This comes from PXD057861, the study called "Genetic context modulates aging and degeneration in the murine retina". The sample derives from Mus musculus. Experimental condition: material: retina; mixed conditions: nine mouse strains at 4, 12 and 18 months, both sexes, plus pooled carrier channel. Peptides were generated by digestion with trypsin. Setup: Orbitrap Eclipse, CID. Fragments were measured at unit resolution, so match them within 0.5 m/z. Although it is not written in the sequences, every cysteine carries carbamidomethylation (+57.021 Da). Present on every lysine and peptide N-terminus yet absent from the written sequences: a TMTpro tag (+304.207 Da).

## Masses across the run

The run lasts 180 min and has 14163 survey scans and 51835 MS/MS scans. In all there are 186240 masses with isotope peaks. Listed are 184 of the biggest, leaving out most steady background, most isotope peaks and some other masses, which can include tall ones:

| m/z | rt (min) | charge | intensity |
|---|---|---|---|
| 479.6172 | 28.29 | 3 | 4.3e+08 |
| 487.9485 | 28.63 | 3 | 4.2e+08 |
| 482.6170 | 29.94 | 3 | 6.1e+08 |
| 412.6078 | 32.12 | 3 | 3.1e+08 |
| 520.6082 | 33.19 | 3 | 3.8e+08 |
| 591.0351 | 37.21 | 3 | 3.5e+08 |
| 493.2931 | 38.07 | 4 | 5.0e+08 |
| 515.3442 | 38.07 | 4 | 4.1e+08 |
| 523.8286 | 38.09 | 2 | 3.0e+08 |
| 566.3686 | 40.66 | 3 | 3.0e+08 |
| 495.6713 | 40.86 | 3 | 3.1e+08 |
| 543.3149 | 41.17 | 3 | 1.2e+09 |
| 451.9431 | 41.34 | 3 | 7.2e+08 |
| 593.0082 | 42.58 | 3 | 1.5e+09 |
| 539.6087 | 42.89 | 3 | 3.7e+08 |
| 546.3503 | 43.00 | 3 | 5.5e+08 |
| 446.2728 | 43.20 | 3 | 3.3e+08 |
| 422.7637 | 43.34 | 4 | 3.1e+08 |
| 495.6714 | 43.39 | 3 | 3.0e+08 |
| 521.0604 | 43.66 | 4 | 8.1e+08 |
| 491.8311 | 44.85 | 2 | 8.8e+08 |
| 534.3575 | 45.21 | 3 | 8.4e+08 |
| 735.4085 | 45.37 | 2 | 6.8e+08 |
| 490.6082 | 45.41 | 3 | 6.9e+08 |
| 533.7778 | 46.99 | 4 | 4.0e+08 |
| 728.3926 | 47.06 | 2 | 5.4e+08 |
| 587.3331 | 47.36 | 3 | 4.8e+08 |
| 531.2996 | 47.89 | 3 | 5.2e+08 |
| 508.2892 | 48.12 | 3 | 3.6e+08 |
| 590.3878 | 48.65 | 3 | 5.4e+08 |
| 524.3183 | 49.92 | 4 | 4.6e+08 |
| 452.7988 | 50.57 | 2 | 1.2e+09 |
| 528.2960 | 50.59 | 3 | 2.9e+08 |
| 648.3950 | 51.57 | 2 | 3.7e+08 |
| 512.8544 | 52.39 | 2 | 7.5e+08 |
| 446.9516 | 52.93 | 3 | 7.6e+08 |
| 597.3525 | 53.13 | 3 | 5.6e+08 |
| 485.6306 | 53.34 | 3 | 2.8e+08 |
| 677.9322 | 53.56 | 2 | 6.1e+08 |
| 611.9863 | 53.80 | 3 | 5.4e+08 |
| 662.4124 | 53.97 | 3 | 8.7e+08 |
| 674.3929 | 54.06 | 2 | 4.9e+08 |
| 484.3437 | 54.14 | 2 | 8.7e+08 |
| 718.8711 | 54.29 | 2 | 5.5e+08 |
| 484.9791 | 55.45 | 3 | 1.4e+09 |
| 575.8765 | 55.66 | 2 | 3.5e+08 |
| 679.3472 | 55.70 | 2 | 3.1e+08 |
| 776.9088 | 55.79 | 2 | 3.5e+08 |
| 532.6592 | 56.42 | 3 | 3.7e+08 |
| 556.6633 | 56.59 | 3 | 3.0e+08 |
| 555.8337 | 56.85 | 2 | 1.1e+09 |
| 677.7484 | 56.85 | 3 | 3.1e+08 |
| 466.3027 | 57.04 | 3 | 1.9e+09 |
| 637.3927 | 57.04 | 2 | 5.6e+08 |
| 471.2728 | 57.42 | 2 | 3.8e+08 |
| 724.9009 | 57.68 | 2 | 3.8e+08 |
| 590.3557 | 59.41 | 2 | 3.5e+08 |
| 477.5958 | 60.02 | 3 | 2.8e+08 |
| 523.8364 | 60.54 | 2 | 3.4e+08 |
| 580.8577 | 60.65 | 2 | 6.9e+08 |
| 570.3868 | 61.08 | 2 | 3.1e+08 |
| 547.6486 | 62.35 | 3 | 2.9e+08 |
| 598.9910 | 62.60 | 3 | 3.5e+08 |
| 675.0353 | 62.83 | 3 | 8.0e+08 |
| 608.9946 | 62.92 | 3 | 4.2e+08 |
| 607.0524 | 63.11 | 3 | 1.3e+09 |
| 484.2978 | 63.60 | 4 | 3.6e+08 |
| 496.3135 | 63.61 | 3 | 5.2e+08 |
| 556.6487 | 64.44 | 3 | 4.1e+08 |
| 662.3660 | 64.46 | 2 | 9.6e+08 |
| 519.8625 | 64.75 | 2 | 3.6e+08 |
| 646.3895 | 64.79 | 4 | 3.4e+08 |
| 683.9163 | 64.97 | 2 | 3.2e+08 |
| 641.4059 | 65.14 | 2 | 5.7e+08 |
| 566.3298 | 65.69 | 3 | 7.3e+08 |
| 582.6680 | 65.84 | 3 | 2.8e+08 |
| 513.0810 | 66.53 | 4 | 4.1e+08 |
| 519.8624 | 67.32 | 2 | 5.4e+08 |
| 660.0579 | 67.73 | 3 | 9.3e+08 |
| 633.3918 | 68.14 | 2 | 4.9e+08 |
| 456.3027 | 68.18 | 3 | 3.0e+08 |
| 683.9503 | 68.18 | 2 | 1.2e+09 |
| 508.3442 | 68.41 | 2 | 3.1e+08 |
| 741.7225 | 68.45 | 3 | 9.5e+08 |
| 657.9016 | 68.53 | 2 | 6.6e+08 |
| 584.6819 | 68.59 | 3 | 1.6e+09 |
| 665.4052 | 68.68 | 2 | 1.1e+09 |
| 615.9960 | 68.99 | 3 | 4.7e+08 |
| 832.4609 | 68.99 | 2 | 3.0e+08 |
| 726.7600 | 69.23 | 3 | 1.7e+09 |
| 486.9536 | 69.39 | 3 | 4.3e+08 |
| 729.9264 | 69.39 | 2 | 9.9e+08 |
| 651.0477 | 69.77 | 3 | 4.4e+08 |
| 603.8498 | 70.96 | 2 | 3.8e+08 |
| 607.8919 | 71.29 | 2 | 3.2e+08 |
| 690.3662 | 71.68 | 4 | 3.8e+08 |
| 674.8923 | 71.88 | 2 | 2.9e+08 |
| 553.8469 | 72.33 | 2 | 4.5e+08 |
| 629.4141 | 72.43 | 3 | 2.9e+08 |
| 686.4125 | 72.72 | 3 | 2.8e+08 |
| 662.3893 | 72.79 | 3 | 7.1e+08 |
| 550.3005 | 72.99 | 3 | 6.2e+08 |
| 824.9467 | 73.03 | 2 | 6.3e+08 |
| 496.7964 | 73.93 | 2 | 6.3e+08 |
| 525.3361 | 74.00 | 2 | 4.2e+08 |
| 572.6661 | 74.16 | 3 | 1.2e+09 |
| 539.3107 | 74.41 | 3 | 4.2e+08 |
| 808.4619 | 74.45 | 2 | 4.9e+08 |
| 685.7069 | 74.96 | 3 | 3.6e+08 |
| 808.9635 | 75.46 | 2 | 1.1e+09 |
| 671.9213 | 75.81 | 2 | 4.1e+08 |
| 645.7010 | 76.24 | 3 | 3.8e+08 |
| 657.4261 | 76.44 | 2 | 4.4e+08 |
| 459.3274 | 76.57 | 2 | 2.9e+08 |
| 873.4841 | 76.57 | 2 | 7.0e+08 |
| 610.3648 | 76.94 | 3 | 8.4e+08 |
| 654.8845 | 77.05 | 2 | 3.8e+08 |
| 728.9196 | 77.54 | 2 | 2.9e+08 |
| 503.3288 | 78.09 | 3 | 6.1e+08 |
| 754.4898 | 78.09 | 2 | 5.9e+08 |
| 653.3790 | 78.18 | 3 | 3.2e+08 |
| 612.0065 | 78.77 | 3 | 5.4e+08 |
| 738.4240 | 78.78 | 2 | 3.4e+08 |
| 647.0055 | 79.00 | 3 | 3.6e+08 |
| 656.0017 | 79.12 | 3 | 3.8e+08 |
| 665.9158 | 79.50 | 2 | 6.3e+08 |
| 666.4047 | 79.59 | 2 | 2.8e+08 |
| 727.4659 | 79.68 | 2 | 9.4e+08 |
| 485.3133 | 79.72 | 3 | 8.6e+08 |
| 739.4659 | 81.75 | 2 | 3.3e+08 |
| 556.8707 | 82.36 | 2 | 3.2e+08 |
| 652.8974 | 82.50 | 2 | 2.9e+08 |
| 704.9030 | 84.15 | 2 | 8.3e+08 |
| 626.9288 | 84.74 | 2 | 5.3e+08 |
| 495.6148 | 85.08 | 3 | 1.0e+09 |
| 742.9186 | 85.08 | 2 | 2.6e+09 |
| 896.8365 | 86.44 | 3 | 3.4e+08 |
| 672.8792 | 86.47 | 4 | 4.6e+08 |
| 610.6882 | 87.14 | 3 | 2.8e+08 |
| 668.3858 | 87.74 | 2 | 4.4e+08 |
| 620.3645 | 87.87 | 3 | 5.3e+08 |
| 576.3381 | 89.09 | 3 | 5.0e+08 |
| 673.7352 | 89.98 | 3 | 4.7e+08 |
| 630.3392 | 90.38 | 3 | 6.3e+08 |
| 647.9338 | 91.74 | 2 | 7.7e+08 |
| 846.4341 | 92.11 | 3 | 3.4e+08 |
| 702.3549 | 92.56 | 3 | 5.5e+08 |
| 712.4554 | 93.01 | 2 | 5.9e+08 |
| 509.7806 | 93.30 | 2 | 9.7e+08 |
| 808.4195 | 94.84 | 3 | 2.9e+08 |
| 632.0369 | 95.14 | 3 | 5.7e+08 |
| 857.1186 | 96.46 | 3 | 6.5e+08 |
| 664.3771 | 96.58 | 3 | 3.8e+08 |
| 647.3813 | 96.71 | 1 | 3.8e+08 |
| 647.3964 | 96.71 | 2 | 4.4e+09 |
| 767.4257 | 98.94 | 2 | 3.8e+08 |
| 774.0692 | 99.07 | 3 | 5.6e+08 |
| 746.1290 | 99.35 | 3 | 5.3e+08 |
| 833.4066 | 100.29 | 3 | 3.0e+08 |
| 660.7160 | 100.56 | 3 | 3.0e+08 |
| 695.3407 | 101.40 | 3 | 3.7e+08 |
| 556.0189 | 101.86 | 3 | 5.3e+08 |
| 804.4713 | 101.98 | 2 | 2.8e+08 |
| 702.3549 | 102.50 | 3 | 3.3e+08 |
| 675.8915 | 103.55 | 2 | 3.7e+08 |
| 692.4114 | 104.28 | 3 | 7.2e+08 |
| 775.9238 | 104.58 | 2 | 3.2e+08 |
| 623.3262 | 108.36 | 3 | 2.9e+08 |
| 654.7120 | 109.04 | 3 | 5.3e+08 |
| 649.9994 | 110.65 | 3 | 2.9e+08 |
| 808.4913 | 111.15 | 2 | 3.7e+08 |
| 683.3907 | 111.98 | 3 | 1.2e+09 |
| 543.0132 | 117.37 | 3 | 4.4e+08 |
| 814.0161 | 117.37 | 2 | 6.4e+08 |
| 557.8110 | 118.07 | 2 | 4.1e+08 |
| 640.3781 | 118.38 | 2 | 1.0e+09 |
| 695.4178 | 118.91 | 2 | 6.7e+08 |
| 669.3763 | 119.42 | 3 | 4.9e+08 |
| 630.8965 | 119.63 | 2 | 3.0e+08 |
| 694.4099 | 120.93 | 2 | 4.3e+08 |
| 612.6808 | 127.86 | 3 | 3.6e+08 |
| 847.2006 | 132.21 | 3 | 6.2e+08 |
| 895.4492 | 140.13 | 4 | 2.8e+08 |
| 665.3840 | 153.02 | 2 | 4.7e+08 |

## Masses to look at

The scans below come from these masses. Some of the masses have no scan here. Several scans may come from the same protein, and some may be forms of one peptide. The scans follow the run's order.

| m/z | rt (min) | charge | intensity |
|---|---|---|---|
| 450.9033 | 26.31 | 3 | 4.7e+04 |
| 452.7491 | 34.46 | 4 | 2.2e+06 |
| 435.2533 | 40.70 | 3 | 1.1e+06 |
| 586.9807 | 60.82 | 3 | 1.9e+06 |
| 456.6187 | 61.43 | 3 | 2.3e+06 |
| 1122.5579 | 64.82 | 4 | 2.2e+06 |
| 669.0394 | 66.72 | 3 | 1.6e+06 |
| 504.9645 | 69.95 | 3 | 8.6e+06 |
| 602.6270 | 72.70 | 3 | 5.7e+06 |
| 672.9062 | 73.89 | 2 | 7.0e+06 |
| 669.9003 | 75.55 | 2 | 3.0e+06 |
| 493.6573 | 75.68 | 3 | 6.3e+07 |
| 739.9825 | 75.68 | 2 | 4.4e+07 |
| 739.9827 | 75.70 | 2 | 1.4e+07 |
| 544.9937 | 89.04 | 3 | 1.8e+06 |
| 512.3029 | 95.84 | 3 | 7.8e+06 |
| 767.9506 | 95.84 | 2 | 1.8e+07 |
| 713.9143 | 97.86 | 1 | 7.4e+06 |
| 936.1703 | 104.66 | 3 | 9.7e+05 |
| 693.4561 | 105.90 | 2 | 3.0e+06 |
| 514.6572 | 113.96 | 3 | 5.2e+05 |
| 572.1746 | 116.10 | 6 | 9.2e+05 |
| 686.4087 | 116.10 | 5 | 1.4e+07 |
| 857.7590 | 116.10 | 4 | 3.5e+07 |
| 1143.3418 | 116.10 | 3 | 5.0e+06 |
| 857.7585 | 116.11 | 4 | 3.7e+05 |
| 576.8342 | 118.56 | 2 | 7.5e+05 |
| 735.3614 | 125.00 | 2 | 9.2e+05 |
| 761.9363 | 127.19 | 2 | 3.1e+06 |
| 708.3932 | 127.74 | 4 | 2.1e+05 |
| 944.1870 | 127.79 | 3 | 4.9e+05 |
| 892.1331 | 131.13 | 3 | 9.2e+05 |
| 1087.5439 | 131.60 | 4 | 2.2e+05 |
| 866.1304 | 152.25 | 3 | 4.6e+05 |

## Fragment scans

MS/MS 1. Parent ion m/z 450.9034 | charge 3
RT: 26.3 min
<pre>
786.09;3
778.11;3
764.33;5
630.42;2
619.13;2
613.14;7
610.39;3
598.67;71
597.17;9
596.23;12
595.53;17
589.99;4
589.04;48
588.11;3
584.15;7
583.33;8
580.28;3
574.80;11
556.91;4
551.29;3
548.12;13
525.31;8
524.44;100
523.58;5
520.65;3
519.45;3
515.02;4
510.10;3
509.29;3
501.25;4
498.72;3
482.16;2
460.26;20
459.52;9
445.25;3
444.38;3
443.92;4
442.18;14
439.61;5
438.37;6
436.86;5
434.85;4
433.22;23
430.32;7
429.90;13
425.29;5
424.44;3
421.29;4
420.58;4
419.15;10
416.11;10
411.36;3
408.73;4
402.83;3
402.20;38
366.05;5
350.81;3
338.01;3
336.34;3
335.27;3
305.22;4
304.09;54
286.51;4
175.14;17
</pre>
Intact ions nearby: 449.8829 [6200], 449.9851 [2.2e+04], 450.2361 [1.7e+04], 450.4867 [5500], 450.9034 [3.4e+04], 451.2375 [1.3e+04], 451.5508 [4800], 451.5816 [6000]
Sequence: RLGGDDEER, 0.98
Annotated peaks: 175.14: y1, 304.09: y2, 433.22: y3, 548.12: y4, 402.20: b5++, 459.52: b6++, 524.44: b7++, 589.04: b8++, 416.11: y3-NH3

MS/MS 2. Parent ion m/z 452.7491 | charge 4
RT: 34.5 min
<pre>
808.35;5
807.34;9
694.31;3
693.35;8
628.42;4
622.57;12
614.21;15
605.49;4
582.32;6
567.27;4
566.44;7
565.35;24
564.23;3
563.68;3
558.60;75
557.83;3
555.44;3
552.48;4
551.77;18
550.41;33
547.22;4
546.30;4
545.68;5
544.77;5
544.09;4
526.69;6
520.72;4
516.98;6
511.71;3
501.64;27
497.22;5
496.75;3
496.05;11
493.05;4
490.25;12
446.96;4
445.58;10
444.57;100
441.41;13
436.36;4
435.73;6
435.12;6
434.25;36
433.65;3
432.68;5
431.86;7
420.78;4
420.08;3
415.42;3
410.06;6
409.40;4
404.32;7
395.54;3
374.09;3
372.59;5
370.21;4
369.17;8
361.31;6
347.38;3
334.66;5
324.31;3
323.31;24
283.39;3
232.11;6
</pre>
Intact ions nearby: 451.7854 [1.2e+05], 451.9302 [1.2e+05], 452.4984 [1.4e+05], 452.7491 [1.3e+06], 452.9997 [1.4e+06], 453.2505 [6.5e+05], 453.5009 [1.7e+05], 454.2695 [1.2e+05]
Sequence: no peptide assigned

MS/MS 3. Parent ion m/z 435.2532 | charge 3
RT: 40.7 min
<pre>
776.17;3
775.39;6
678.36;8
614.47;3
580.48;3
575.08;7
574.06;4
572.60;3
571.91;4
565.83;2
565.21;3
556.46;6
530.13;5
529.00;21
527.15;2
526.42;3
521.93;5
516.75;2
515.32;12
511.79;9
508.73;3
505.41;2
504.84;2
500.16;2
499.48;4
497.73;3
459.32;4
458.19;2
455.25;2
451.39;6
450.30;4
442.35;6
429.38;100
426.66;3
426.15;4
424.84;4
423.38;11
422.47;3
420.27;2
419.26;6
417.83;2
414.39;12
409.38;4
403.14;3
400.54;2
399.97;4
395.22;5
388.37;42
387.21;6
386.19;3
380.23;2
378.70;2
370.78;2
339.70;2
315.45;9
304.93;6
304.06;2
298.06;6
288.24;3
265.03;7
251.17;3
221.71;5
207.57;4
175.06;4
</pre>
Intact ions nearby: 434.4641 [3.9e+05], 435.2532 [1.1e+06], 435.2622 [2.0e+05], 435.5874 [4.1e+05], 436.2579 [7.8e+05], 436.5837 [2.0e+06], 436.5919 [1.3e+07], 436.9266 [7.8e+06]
Sequence: HSPYQVLR, 0.99
Annotated peaks: 175.06: y1, 288.24: y2, 387.21: y3, 515.32: y4, 678.36: y5, 339.70: y5++, 775.39: y6, 388.37: y6++, 395.22: b4++, 429.38: precursor-H2O+++

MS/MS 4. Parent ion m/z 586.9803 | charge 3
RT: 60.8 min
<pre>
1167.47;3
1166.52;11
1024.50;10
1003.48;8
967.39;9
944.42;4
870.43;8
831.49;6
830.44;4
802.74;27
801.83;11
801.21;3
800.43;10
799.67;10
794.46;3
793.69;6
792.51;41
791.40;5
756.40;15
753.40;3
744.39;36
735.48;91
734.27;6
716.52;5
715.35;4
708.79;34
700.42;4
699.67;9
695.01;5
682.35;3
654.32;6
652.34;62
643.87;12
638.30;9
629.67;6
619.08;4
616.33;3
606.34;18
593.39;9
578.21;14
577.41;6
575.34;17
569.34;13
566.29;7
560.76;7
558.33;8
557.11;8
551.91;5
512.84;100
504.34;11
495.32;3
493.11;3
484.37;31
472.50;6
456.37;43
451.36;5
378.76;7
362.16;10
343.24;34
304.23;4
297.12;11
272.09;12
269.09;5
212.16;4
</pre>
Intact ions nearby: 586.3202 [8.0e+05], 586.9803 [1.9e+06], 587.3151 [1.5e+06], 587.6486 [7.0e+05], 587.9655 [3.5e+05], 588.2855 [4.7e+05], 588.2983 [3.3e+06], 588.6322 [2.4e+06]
Sequence: GPFEGPNYHIAPR, 0.99
Annotated peaks: 272.09: y2, 343.24: y3, 456.37: y4, 593.39: y5, 297.12: y5++, 756.40: y6, 378.76: y6++, 870.43: y7, 967.39: y8, 484.37: y8++, 1024.50: y9, 512.84: y9++, 577.41: y10++, 699.67: y12++, 362.16: b1, 606.34: b3, 735.48: b4, 792.51: b5, 1003.48: b7, 1166.52: b8, 652.34: b9++, 708.79: b10++, 744.39: b11++, 578.21: a3, 793.69: b5 isotope, 1167.47: b8 isotope

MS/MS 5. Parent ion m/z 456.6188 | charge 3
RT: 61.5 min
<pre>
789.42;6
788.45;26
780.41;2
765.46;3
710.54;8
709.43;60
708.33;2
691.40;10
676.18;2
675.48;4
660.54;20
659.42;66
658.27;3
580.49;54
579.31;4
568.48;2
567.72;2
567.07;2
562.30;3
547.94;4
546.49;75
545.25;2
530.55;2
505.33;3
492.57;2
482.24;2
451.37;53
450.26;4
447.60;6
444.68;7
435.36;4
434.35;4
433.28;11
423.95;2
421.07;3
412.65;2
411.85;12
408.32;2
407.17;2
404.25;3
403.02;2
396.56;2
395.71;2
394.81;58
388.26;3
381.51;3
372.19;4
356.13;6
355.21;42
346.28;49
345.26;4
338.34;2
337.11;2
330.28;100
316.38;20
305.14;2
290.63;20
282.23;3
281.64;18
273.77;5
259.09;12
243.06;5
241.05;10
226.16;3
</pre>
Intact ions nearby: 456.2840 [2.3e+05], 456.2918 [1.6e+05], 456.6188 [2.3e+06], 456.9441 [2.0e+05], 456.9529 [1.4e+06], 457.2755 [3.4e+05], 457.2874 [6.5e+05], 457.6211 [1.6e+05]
Sequence: IAGLEEK, 0.45 / AGIIEEK, 0.20
More than one sequence is compatible with the scan.
Annotated peaks, assuming the first: 451.37: y1, 580.49: y2, 290.63: y2++, 709.43: y3, 355.21: y3++, 411.85: y4++, 546.49: b3, 659.42: b4, 330.28: b4++, 788.45: b5, 394.81: b5++, 433.28: y1-H2O, 691.40: y3-H2O, 660.54: b4 isotope, 710.54: y3 isotope, 789.42: b5 isotope

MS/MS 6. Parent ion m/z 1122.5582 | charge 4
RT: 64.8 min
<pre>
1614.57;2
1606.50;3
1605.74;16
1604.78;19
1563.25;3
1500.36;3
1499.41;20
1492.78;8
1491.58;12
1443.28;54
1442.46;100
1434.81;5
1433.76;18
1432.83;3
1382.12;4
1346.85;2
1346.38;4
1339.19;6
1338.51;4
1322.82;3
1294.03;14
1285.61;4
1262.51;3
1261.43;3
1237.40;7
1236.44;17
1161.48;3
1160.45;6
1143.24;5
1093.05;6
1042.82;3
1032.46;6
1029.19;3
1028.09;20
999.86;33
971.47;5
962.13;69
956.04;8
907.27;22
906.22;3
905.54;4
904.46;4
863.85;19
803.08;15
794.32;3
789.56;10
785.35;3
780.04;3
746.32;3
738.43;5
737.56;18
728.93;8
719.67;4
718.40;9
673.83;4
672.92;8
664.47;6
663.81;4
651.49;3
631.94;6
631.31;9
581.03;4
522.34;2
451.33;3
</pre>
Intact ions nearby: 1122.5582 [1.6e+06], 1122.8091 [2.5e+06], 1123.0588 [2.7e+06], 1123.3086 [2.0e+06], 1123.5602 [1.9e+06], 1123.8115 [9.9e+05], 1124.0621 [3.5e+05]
Sequence: QADVADQQTTELPAEN[Deamidated]GETENQSPASEEEKEAK, 0.80 / QADVADQQTTELPAENGETEN[Deamidated]QSPASEEEKEAK, 0.10
The fragments leave the site open.
Annotated peaks, assuming the first: 451.33: y1, 522.34: y2, 651.49: y3, 863.85: y10++, 907.27: y11++, 1028.09: y13++, 1236.44: y17++, 1294.03: y18++, 1442.46: y21++, 962.13: y21+++, 1563.25: y23++, 718.40: b4, 789.56: b5, 904.46: b6, 1032.46: b7, 1160.45: b8, 631.31: b9++, 1491.58: b11, 1604.78: b12, 803.08: b12++, 999.86: y22+++ or b16-H2O++, 1161.48: b8 isotope, 1605.74: b12 isotope

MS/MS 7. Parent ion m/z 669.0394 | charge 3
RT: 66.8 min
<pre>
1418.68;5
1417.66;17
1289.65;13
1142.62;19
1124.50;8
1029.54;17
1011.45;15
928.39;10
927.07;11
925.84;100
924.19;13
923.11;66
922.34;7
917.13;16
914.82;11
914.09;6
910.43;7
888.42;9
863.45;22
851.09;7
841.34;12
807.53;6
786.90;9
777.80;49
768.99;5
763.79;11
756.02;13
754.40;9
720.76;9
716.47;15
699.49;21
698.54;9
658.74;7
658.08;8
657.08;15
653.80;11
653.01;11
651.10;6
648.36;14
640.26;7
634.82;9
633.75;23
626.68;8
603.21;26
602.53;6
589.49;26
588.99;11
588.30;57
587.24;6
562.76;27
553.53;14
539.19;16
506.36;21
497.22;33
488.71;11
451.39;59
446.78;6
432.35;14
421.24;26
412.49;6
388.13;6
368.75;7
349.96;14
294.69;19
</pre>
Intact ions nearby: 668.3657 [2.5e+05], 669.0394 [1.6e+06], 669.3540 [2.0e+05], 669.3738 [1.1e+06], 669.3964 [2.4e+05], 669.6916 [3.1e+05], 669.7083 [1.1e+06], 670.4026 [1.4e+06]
Sequence: SFSQSSTLFQHK, 0.99
Annotated peaks: 451.39: y1, 588.30: y2, 294.69: y2++, 716.47: y3, 863.45: y4, 432.35: y4++, 488.71: y5++, 626.68: y8++, 807.53: y11++, 754.40: b4, 841.34: b5, 928.39: b6, 1029.54: b7, 1142.62: b8, 1289.65: b9, 1417.66: b10, 777.80: b11++, 699.49: y3-NH3, 910.43: b6-H2O, 1011.45: b7-H2O, 506.36: b7-H2O++, 1124.50: b8-H2O, 562.76: b8-H2O++, 768.99: b11-H2O++, 539.19: b2 or y6++, 1418.68: b10 isotope

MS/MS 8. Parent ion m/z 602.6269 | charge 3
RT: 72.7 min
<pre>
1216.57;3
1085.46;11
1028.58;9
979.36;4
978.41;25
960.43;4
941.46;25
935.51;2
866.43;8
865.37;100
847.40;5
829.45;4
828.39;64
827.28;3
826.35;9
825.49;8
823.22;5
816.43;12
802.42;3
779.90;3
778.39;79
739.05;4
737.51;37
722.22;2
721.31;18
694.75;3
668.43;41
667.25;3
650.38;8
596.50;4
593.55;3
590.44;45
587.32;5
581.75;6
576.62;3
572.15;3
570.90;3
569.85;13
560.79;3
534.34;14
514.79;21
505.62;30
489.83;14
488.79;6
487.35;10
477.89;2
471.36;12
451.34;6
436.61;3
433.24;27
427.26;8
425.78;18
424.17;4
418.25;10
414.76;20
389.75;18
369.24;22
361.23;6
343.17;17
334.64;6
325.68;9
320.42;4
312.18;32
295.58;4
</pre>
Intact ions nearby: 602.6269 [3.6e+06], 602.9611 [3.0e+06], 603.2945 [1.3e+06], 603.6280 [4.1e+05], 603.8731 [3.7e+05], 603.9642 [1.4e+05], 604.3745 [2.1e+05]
Sequence: LSYCLSGMYDHR, 0.99
Annotated peaks: 312.18: y2, 427.26: y3, 590.44: y4, 721.31: y5, 361.23: y5++, 778.39: y6, 389.75: y6++, 865.37: y7, 433.24: y7++, 978.41: y8, 489.83: y8++, 569.85: y9++, 694.75: y11++, 418.25: b1, 668.43: b3, 828.39: b4, 414.76: b4++, 941.46: b5, 471.36: b5++, 1028.58: b6, 514.79: b6++, 1085.46: b7, 1216.57: b8, 816.43: b11++, 424.17: y7-H2O++, 960.43: y8-H2O, 560.79: y9-H2O++, 487.35: b2-H2O, 650.38: b3-H2O, 534.34: b7-H2O++, 722.22: y5 isotope, 829.45: b4 isotope, 866.43: y7 isotope, 979.36: y8 isotope

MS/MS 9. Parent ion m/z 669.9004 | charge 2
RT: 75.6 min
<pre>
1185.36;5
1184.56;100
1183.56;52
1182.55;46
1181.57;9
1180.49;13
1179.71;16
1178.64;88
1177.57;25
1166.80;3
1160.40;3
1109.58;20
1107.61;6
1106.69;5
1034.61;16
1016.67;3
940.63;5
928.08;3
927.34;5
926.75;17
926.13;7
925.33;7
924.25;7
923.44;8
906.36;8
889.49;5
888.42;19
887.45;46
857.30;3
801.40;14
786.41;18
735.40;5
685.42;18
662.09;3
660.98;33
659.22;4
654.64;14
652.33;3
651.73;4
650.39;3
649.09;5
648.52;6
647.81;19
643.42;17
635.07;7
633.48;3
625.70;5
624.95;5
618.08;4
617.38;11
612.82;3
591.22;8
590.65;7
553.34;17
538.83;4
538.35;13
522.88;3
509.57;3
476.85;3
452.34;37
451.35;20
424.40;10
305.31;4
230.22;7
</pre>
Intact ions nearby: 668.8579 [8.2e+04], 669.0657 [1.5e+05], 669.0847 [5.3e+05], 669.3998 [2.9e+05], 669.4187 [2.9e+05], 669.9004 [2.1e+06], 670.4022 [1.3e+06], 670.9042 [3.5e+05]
Sequence: no peptide assigned

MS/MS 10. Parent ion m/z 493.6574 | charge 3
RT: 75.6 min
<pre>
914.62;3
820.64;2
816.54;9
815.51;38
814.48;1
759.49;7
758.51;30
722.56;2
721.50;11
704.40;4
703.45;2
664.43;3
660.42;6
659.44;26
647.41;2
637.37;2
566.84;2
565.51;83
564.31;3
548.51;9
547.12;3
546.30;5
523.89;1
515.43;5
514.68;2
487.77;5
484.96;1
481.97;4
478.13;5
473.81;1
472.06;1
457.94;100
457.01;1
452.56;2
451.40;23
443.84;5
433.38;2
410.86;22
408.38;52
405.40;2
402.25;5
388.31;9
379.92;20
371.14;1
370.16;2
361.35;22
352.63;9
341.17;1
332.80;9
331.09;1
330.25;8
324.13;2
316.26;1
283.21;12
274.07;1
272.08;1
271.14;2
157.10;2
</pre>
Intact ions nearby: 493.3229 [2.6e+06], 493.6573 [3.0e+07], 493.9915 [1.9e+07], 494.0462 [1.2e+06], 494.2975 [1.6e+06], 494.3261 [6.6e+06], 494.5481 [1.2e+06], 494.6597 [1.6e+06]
Sequence: QLIVGVNK, 0.98
Annotated peaks: 451.40: y1, 565.51: y2, 283.21: y2++, 664.43: y3, 332.80: y3++, 721.50: y4, 361.35: y4++, 820.64: y5, 410.86: y5++, 546.30: b2, 659.44: b3, 758.51: b4, 379.92: b4++, 815.51: b5, 408.38: b5++, 914.62: b6, 457.94: b6++, 647.41: y3-NH3, 704.40: y4-NH3, 487.77: precursor-H2O+++, 452.56: y1 isotope, 660.42: b3 isotope, 722.56: y4 isotope, 759.49: b4 isotope, 816.54: b5 isotope

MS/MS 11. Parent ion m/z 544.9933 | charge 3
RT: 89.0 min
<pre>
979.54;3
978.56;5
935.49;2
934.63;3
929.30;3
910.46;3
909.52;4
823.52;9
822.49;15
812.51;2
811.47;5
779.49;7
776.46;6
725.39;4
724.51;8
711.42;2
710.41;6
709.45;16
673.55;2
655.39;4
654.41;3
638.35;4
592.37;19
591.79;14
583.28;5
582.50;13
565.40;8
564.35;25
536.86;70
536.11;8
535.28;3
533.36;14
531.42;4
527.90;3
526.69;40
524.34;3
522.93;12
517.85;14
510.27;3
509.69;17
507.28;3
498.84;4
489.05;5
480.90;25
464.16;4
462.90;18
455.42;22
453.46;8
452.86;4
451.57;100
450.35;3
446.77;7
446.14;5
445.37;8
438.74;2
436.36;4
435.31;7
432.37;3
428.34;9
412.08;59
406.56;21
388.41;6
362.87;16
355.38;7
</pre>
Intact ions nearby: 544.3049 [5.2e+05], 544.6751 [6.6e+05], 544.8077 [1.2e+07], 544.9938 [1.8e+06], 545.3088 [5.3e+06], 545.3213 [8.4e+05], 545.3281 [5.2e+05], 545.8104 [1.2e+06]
Sequence: YVAAISCLK, 0.99
Annotated peaks: 451.57: y1, 564.35: y2, 724.51: y3, 362.87: y3++, 811.47: y4, 406.56: y4++, 462.90: y5++, 638.35: b3, 709.45: b4, 822.49: b5, 412.08: b5++, 909.52: b6, 455.42: b6++, 591.79: b8++, 526.69: b7-H2O++, 565.40: y2 isotope, 710.41: b4 isotope, 725.39: y3 isotope, 812.51: y4 isotope, 823.52: b5 isotope

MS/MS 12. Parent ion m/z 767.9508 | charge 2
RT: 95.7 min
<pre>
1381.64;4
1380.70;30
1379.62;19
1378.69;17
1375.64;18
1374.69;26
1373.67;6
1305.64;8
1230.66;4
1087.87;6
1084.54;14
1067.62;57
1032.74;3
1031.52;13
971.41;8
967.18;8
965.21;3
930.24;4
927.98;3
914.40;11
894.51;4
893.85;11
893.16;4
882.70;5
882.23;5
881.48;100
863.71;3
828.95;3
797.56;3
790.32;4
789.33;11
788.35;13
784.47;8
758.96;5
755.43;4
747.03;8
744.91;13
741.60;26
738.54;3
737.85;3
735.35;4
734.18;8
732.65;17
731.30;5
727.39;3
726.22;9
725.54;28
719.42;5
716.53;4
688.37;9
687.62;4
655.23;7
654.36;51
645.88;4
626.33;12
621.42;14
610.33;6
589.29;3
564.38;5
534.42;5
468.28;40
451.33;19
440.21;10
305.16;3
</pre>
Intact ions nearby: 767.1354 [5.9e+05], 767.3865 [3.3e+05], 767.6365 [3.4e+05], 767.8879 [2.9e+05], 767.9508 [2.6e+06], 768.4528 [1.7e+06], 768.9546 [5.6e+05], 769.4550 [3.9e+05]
Sequence: YWPYGLK, 0.99
Annotated peaks: 451.33: y1, 564.38: y2, 621.42: y3, 784.47: y4, 881.48: y5, 1067.62: y6, 534.42: y6++, 468.28: b1, 654.36: b2, 914.40: b4, 971.41: b5, 1084.54: b6, 440.21: a1, 626.33: a2, 758.96: precursor-H2O++, 655.23: b2 isotope

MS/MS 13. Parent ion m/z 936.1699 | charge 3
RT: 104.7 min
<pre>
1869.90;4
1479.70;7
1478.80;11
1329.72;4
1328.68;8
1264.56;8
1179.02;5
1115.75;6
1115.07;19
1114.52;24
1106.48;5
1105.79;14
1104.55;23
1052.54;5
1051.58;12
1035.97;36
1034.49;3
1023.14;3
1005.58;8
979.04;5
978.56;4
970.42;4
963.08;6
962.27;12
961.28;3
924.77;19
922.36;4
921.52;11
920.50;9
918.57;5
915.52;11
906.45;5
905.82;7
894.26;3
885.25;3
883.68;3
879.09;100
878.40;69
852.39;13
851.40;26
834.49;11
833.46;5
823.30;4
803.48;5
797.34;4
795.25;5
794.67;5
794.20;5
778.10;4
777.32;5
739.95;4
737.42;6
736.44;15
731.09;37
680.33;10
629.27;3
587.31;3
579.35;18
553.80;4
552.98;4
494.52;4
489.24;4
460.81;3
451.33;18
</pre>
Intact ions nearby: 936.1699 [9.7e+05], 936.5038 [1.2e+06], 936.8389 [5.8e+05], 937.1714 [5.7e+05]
Sequence: NLASLSDVCTINYISGNTQK, 0.99
Annotated peaks: 451.33: y1, 579.35: y2, 680.33: y3, 851.40: y5, 1051.58: y7, 1328.68: y9, 803.48: b5, 1005.58: b7, 1104.55: b8, 1264.56: b9, 1478.80: b11, 739.95: b11++, 878.40: b13++, 978.56: b15++, 1114.52: b18++, 777.32: y4-NH3, 833.46: y5-H2O, 834.49: y5-NH3, 920.50: y6-H2O, 921.52: y6-NH3, 1034.49: y7-NH3, 731.09: b11-H2O++, 852.39: y5 isotope, 922.36: y6-NH3 isotope, 1052.54: y7 isotope, 1329.72: y9 isotope, 1479.70: b11 isotope

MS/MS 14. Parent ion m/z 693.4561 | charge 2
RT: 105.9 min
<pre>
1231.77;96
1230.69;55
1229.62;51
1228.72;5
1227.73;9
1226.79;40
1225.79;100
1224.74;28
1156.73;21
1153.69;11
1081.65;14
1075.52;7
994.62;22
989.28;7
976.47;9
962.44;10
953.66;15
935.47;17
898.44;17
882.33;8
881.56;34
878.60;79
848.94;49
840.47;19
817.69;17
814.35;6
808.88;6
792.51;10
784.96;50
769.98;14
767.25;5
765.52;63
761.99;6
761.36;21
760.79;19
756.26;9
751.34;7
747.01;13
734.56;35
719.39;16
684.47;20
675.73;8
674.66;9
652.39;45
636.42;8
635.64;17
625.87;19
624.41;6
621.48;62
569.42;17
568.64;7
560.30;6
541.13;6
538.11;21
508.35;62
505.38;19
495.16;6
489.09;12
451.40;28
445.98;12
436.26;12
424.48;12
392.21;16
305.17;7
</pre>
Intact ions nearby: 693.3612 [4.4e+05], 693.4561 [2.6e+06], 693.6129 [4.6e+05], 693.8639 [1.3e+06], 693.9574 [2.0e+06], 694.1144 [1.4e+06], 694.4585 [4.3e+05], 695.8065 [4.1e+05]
Sequence: SLFLLGK, 0.99
Annotated peaks: 451.40: y1, 508.35: y2, 621.48: y3, 734.56: y4, 881.56: y5, 994.62: y6, 392.21: b1, 505.38: b2, 652.39: b3, 765.52: b4, 878.60: b5, 624.41: a3, 684.47: precursor-H2O++

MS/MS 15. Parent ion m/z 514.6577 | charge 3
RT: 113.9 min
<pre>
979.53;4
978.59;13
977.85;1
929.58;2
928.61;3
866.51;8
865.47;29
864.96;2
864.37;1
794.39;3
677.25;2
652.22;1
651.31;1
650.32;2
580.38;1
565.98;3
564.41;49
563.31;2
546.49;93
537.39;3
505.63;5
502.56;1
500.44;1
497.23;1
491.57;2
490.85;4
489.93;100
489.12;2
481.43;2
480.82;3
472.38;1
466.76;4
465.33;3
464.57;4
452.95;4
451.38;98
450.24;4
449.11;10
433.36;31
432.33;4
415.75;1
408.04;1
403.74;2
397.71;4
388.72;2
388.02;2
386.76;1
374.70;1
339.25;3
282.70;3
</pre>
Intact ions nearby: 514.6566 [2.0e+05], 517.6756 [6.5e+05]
Sequence: INFDALLK, 0.90 / IFLDANIK, 0.05
More than one sequence is compatible with the scan.
Annotated peaks, assuming the first: 451.38: y1, 564.41: y2, 282.70: y2++, 339.25: y3++, 432.33: y5++, 794.39: b4, 397.71: b4++, 865.47: b5, 978.59: b6, 489.93: b6++, 546.49: b7++, 480.82: b6-H2O++, 537.39: b7-H2O++, 433.36: b5++ or y1-H2O, 866.51: b5 isotope, 979.53: b6 isotope

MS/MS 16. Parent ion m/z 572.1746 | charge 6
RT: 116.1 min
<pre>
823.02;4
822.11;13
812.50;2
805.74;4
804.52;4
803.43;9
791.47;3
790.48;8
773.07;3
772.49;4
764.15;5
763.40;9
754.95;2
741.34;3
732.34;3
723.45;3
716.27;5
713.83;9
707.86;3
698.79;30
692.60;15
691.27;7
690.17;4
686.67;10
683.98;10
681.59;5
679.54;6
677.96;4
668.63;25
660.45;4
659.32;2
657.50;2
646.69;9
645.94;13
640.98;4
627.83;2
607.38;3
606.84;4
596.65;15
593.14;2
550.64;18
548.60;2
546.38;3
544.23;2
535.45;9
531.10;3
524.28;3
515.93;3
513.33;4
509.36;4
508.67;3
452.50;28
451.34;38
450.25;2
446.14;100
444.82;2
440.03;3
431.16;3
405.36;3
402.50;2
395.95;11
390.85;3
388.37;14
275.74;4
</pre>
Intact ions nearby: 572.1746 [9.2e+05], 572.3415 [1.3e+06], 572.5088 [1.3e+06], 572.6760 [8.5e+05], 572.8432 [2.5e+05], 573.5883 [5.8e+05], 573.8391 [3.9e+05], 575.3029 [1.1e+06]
Sequence: VETGVLKPGMVVTFAPVNVTTEVK, 0.90
Annotated peaks: 451.34: y1, 550.64: y2, 679.54: y3, 645.94: y9++, 691.27: b4, 790.48: b5, 395.95: b5++, 668.63: b7++, 763.40: y4-NH3, 791.47: b5 isotope

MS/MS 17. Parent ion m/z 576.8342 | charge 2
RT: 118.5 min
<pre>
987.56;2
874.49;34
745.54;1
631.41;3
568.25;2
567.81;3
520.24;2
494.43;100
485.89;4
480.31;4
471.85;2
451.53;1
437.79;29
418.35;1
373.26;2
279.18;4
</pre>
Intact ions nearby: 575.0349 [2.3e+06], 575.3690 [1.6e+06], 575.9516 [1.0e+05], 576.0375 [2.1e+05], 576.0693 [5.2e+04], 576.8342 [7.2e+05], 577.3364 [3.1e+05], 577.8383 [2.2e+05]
Sequence: INVNEIF, 0.99
Annotated peaks: 279.18: y2, 418.35: b1, 631.41: b3, 745.54: b4, 874.49: b5, 437.79: b5++, 987.56: b6, 567.81: precursor-H2O++

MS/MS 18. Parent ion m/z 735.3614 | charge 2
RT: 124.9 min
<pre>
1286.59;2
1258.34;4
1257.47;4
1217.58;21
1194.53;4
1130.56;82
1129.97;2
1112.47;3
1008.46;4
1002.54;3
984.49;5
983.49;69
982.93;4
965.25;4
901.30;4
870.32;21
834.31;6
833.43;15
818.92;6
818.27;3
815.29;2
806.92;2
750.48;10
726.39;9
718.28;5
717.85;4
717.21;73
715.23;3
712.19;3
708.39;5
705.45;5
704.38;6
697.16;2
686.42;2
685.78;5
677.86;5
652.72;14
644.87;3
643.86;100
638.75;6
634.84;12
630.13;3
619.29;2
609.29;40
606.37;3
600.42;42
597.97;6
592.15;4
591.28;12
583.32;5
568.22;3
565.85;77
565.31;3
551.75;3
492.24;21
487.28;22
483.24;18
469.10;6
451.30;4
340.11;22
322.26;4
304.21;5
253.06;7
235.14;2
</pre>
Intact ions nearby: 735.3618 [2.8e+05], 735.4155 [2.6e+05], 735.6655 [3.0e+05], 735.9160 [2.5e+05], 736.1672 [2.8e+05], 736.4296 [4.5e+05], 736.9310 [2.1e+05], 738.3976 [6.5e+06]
Sequence: YDEGTLFSSF, 0.99
Annotated peaks: 253.06: y2, 340.11: y3, 487.28: y4, 600.42: y5, 1002.54: y9, 583.32: b2, 712.19: b3, 870.32: b5, 983.49: b6, 1130.56: b7, 1217.58: b8, 235.14: y2-H2O, 469.10: y4-H2O, 565.31: b2-H2O, 1112.47: b7-H2O, 1286.59: b9-H2O, 726.39: precursor-H2O++

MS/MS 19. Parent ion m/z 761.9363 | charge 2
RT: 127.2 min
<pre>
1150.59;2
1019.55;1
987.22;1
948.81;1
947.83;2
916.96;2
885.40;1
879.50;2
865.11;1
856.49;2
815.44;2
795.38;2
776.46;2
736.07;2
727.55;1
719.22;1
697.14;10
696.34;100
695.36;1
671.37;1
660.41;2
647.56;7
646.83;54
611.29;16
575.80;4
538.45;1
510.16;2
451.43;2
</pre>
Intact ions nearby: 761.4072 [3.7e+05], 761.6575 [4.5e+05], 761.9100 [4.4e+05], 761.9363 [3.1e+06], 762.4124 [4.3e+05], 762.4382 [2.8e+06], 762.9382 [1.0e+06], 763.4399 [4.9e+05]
Sequence: VGAGAPVYMAAVL, 0.90
Annotated peaks: 660.41: b5

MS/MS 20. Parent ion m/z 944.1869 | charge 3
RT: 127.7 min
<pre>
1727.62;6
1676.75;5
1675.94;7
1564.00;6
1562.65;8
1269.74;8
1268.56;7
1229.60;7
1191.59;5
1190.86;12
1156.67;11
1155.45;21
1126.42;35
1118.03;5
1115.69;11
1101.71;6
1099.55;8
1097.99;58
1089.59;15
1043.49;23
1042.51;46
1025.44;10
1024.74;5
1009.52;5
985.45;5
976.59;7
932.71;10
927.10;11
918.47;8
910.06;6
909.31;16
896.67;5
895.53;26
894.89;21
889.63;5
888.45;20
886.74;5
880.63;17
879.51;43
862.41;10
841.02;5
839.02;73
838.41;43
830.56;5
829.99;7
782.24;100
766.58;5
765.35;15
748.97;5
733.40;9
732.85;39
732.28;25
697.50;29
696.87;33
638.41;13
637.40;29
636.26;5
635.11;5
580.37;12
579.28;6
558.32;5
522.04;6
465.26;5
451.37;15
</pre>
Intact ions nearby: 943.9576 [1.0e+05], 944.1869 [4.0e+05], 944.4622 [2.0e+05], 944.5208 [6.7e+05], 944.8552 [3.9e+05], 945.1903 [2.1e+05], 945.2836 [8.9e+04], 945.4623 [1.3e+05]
Sequence: CNPLVNLNYAVLLYNQGEK, 0.99
Annotated peaks: 451.37: y1, 580.37: y2, 637.40: y3, 765.35: y4, 879.51: y5, 1042.51: y6, 1268.56: y8, 465.26: b1, 579.28: b2, 888.45: b5, 1115.69: b7, 558.32: b7++, 1229.60: b8, 696.87: b9++, 732.85: b10++, 782.24: b11++, 1675.94: b12, 838.41: b12++, 894.89: b13++, 976.59: b14++, 1097.99: b16++, 1190.86: b18++, 862.41: y5-NH3, 1025.44: y6-NH3, 985.45: b6-NH3, 1126.42: b17++ or y17++, 638.41: y3 isotope, 880.63: y5 isotope, 889.63: b5 isotope, 1043.49: y6 isotope, 1676.75: b12 isotope

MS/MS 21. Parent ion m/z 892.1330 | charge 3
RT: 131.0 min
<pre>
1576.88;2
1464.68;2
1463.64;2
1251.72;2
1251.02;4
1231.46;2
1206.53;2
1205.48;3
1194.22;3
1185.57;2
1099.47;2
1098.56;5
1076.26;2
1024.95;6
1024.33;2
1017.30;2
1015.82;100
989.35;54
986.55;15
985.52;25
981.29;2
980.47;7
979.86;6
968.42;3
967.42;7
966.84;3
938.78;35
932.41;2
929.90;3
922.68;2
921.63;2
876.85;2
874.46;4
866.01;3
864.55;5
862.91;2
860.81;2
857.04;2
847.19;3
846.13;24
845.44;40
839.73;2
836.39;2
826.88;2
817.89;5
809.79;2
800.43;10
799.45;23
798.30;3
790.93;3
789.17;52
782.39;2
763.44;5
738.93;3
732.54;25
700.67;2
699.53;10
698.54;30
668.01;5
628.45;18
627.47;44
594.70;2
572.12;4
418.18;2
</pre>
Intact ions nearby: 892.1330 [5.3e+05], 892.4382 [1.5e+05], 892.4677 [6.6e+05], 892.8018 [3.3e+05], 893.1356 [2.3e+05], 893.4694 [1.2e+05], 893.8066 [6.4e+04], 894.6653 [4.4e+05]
Sequence: LSEEEPSEEELLWTAPELLR, 0.99
Annotated peaks: 627.47: y5, 698.54: y6, 799.45: y7, 985.52: y8, 1098.56: y9, 418.18: b1, 763.44: b4, 1205.48: b8, 1463.64: b10, 732.54: b10++, 1576.88: b11, 789.17: b11++, 845.44: b12++, 938.78: b13++, 1194.22: b18++, 782.39: y7-NH3, 967.42: y8-H2O, 790.93: y13-H2O++, 874.46: b5-H2O, 1015.82: b15-H2O++, 989.35: b6 or b14++, 628.45: y5 isotope, 699.53: y6 isotope, 800.43: y7 isotope, 986.55: y8 isotope, 1099.47: y9 isotope, 1206.53: b8 isotope, 1464.68: b10 isotope

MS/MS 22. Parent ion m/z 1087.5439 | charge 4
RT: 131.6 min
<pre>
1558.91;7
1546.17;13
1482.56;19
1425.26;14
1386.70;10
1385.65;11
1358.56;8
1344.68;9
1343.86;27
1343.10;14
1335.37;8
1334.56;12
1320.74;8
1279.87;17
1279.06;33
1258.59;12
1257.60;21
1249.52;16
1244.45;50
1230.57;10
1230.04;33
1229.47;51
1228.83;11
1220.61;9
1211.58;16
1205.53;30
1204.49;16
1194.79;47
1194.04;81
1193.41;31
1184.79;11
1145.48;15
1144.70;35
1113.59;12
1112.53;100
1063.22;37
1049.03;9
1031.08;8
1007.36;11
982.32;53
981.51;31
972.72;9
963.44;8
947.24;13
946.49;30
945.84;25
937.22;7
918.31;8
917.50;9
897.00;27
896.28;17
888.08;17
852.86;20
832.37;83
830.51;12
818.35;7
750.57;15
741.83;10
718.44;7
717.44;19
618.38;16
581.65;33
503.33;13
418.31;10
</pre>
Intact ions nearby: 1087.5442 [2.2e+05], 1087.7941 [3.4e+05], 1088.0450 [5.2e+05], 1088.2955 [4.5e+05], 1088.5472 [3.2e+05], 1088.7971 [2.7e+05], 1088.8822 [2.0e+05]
Sequence: LYPSESYLQNYEVAYPDCSPVHLISEASLVDLNTR, 0.99
Annotated peaks: 503.33: y4, 618.38: y5, 717.44: y6, 830.51: y7, 917.50: y8, 1204.49: y11, 1112.53: y20++, 1194.04: y21++, 1229.47: y22++, 1279.06: y23++, 852.86: y23+++, 1343.10: y24++, 1546.17: y27++, 1031.08: y27+++, 418.31: b1, 581.65: b2, 981.51: b6, 1144.70: b7, 1257.60: b8, 1385.65: b9, 1249.52: b18++, 1184.79: y21-H2O++, 718.44: y6 isotope, 1258.59: b8 isotope, 1386.70: b9 isotope

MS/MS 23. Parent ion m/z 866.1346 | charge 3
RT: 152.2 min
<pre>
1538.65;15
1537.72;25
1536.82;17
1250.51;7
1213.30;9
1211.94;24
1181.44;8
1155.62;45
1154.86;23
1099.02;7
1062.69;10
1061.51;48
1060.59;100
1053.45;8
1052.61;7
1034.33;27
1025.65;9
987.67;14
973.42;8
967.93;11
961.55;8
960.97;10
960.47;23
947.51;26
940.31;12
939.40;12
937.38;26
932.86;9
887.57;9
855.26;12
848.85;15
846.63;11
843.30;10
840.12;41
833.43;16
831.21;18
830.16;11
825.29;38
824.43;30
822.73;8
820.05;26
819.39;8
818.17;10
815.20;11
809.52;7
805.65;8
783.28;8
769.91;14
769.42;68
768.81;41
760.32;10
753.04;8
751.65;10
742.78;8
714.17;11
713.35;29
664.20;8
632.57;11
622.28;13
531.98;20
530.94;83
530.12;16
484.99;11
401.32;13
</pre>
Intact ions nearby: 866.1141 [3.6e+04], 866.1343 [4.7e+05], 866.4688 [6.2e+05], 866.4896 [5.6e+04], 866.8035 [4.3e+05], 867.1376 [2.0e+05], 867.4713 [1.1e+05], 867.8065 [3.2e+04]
Sequence: ILTNSNLPEEELDFFEILR, 0.99
Annotated peaks: 401.32: y3, 824.43: y6, 939.40: y7, 1052.61: y8, 1181.44: y9, 1536.82: y12, 768.81: y12++, 825.29: y13++, 833.43: b5, 947.51: b6, 1060.59: b7, 530.94: b7++, 960.47: b14++, 1034.33: b15++, 1099.02: b16++, 1211.94: b18++, 1061.51: b7 isotope

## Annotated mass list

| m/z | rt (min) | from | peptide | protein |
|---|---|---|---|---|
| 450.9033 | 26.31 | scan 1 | RLGGDDEER | Eif3a |
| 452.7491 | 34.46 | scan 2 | no label | - |
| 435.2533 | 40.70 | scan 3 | HSPYQVLR | Gucy2f |
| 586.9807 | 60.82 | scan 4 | GPFEGPNYHIAPR | Opn1mw |
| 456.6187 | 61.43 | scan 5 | IAGLEEK (only a guess) | - |
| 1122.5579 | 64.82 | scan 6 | QADVADQQTTELPAEN[Deamidated]GETENQSPASEEEKEAK (site uncertain) | Hmgn1 |
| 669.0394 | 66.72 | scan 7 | SFSQSSTLFQHK | Znf22 |
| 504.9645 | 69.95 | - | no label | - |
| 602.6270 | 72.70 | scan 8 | LSYCLSGMYDHR | Hnrnpf |
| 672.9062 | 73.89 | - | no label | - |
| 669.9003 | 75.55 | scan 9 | no label | - |
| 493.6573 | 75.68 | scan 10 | QLIVGVNK | Eef1a1 (or a close relative) |
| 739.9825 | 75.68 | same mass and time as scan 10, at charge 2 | QLIVGVNK | Eef1a1 (or a close relative) |
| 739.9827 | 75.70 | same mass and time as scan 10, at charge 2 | QLIVGVNK | Eef1a1 (or a close relative) |
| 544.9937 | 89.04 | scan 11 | YVAAISCLK | Bbs4 |
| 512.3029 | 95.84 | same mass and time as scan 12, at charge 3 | YWPYGLK | Opn1mw |
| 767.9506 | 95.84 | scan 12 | YWPYGLK | Opn1mw |
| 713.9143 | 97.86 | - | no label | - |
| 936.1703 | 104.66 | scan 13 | NLASLSDVCTINYISGNTQK | Tdrd7 |
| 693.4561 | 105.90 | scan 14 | SLFLLGK | Bbs4 |
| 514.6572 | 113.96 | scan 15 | INFDALLK | - |
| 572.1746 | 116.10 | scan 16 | VETGVLKPGMVVTFAPVNVTTEVK | Eef1a1 |
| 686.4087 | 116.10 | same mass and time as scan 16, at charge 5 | VETGVLKPGMVVTFAPVNVTTEVK | Eef1a1 |
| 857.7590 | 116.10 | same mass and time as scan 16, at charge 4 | VETGVLKPGMVVTFAPVNVTTEVK | Eef1a1 |
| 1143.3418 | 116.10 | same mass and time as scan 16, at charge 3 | VETGVLKPGMVVTFAPVNVTTEVK | Eef1a1 |
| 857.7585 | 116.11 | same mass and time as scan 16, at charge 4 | VETGVLKPGMVVTFAPVNVTTEVK | Eef1a1 |
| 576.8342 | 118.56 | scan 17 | INVNEIF | Rap1a (or a close relative) |
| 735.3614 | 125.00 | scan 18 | YDEGTLFSSF | Cadps |
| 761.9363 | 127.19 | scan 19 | VGAGAPVYMAAVL | H2ac21 (or a close relative) |
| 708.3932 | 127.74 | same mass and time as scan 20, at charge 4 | CNPLVNLNYAVLLYNQGEK | Bbs4 |
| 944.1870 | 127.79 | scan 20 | CNPLVNLNYAVLLYNQGEK | Bbs4 |
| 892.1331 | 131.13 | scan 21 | LSEEEPSEEELLWTAPELLR | Gucy2f |
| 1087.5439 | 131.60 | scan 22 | LYPSESYLQNYEVAYPDCSPVHLISEASLVDLNTR | Mtarc2 |
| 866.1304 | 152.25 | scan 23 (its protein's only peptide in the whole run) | ILTNSNLPEEELDFFEILR | Cnot7 (rests on one peptide) |

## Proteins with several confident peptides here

- Scans 3 and 21: 2 peptides of Retinal guanylyl cyclase 2 (Gucy2f, Q5SDA5). These scans cover residues 292-299 and 700-719 of its 1108 residues.
- Scans 4 and 12: 2 peptides of Medium-wave-sensitive opsin 1 (Opn1mw, O35599). These scans cover residues 33-45 and 189-195 of its 359 residues.
- Scans 10 and 16: 2 peptides of Elongation factor 1-alpha 1 (Eef1a1, P10126). These scans cover residues 147-154 and 267-290 of its 462 residues. 1 of the peptides could also come from a close relative.
- Scans 11, 14 and 20: 3 peptides of BBSome complex member BBS4 (Bbs4, Q8C1Z7). These scans cover residues 110-116, 286-294 and 370-388 of its 520 residues.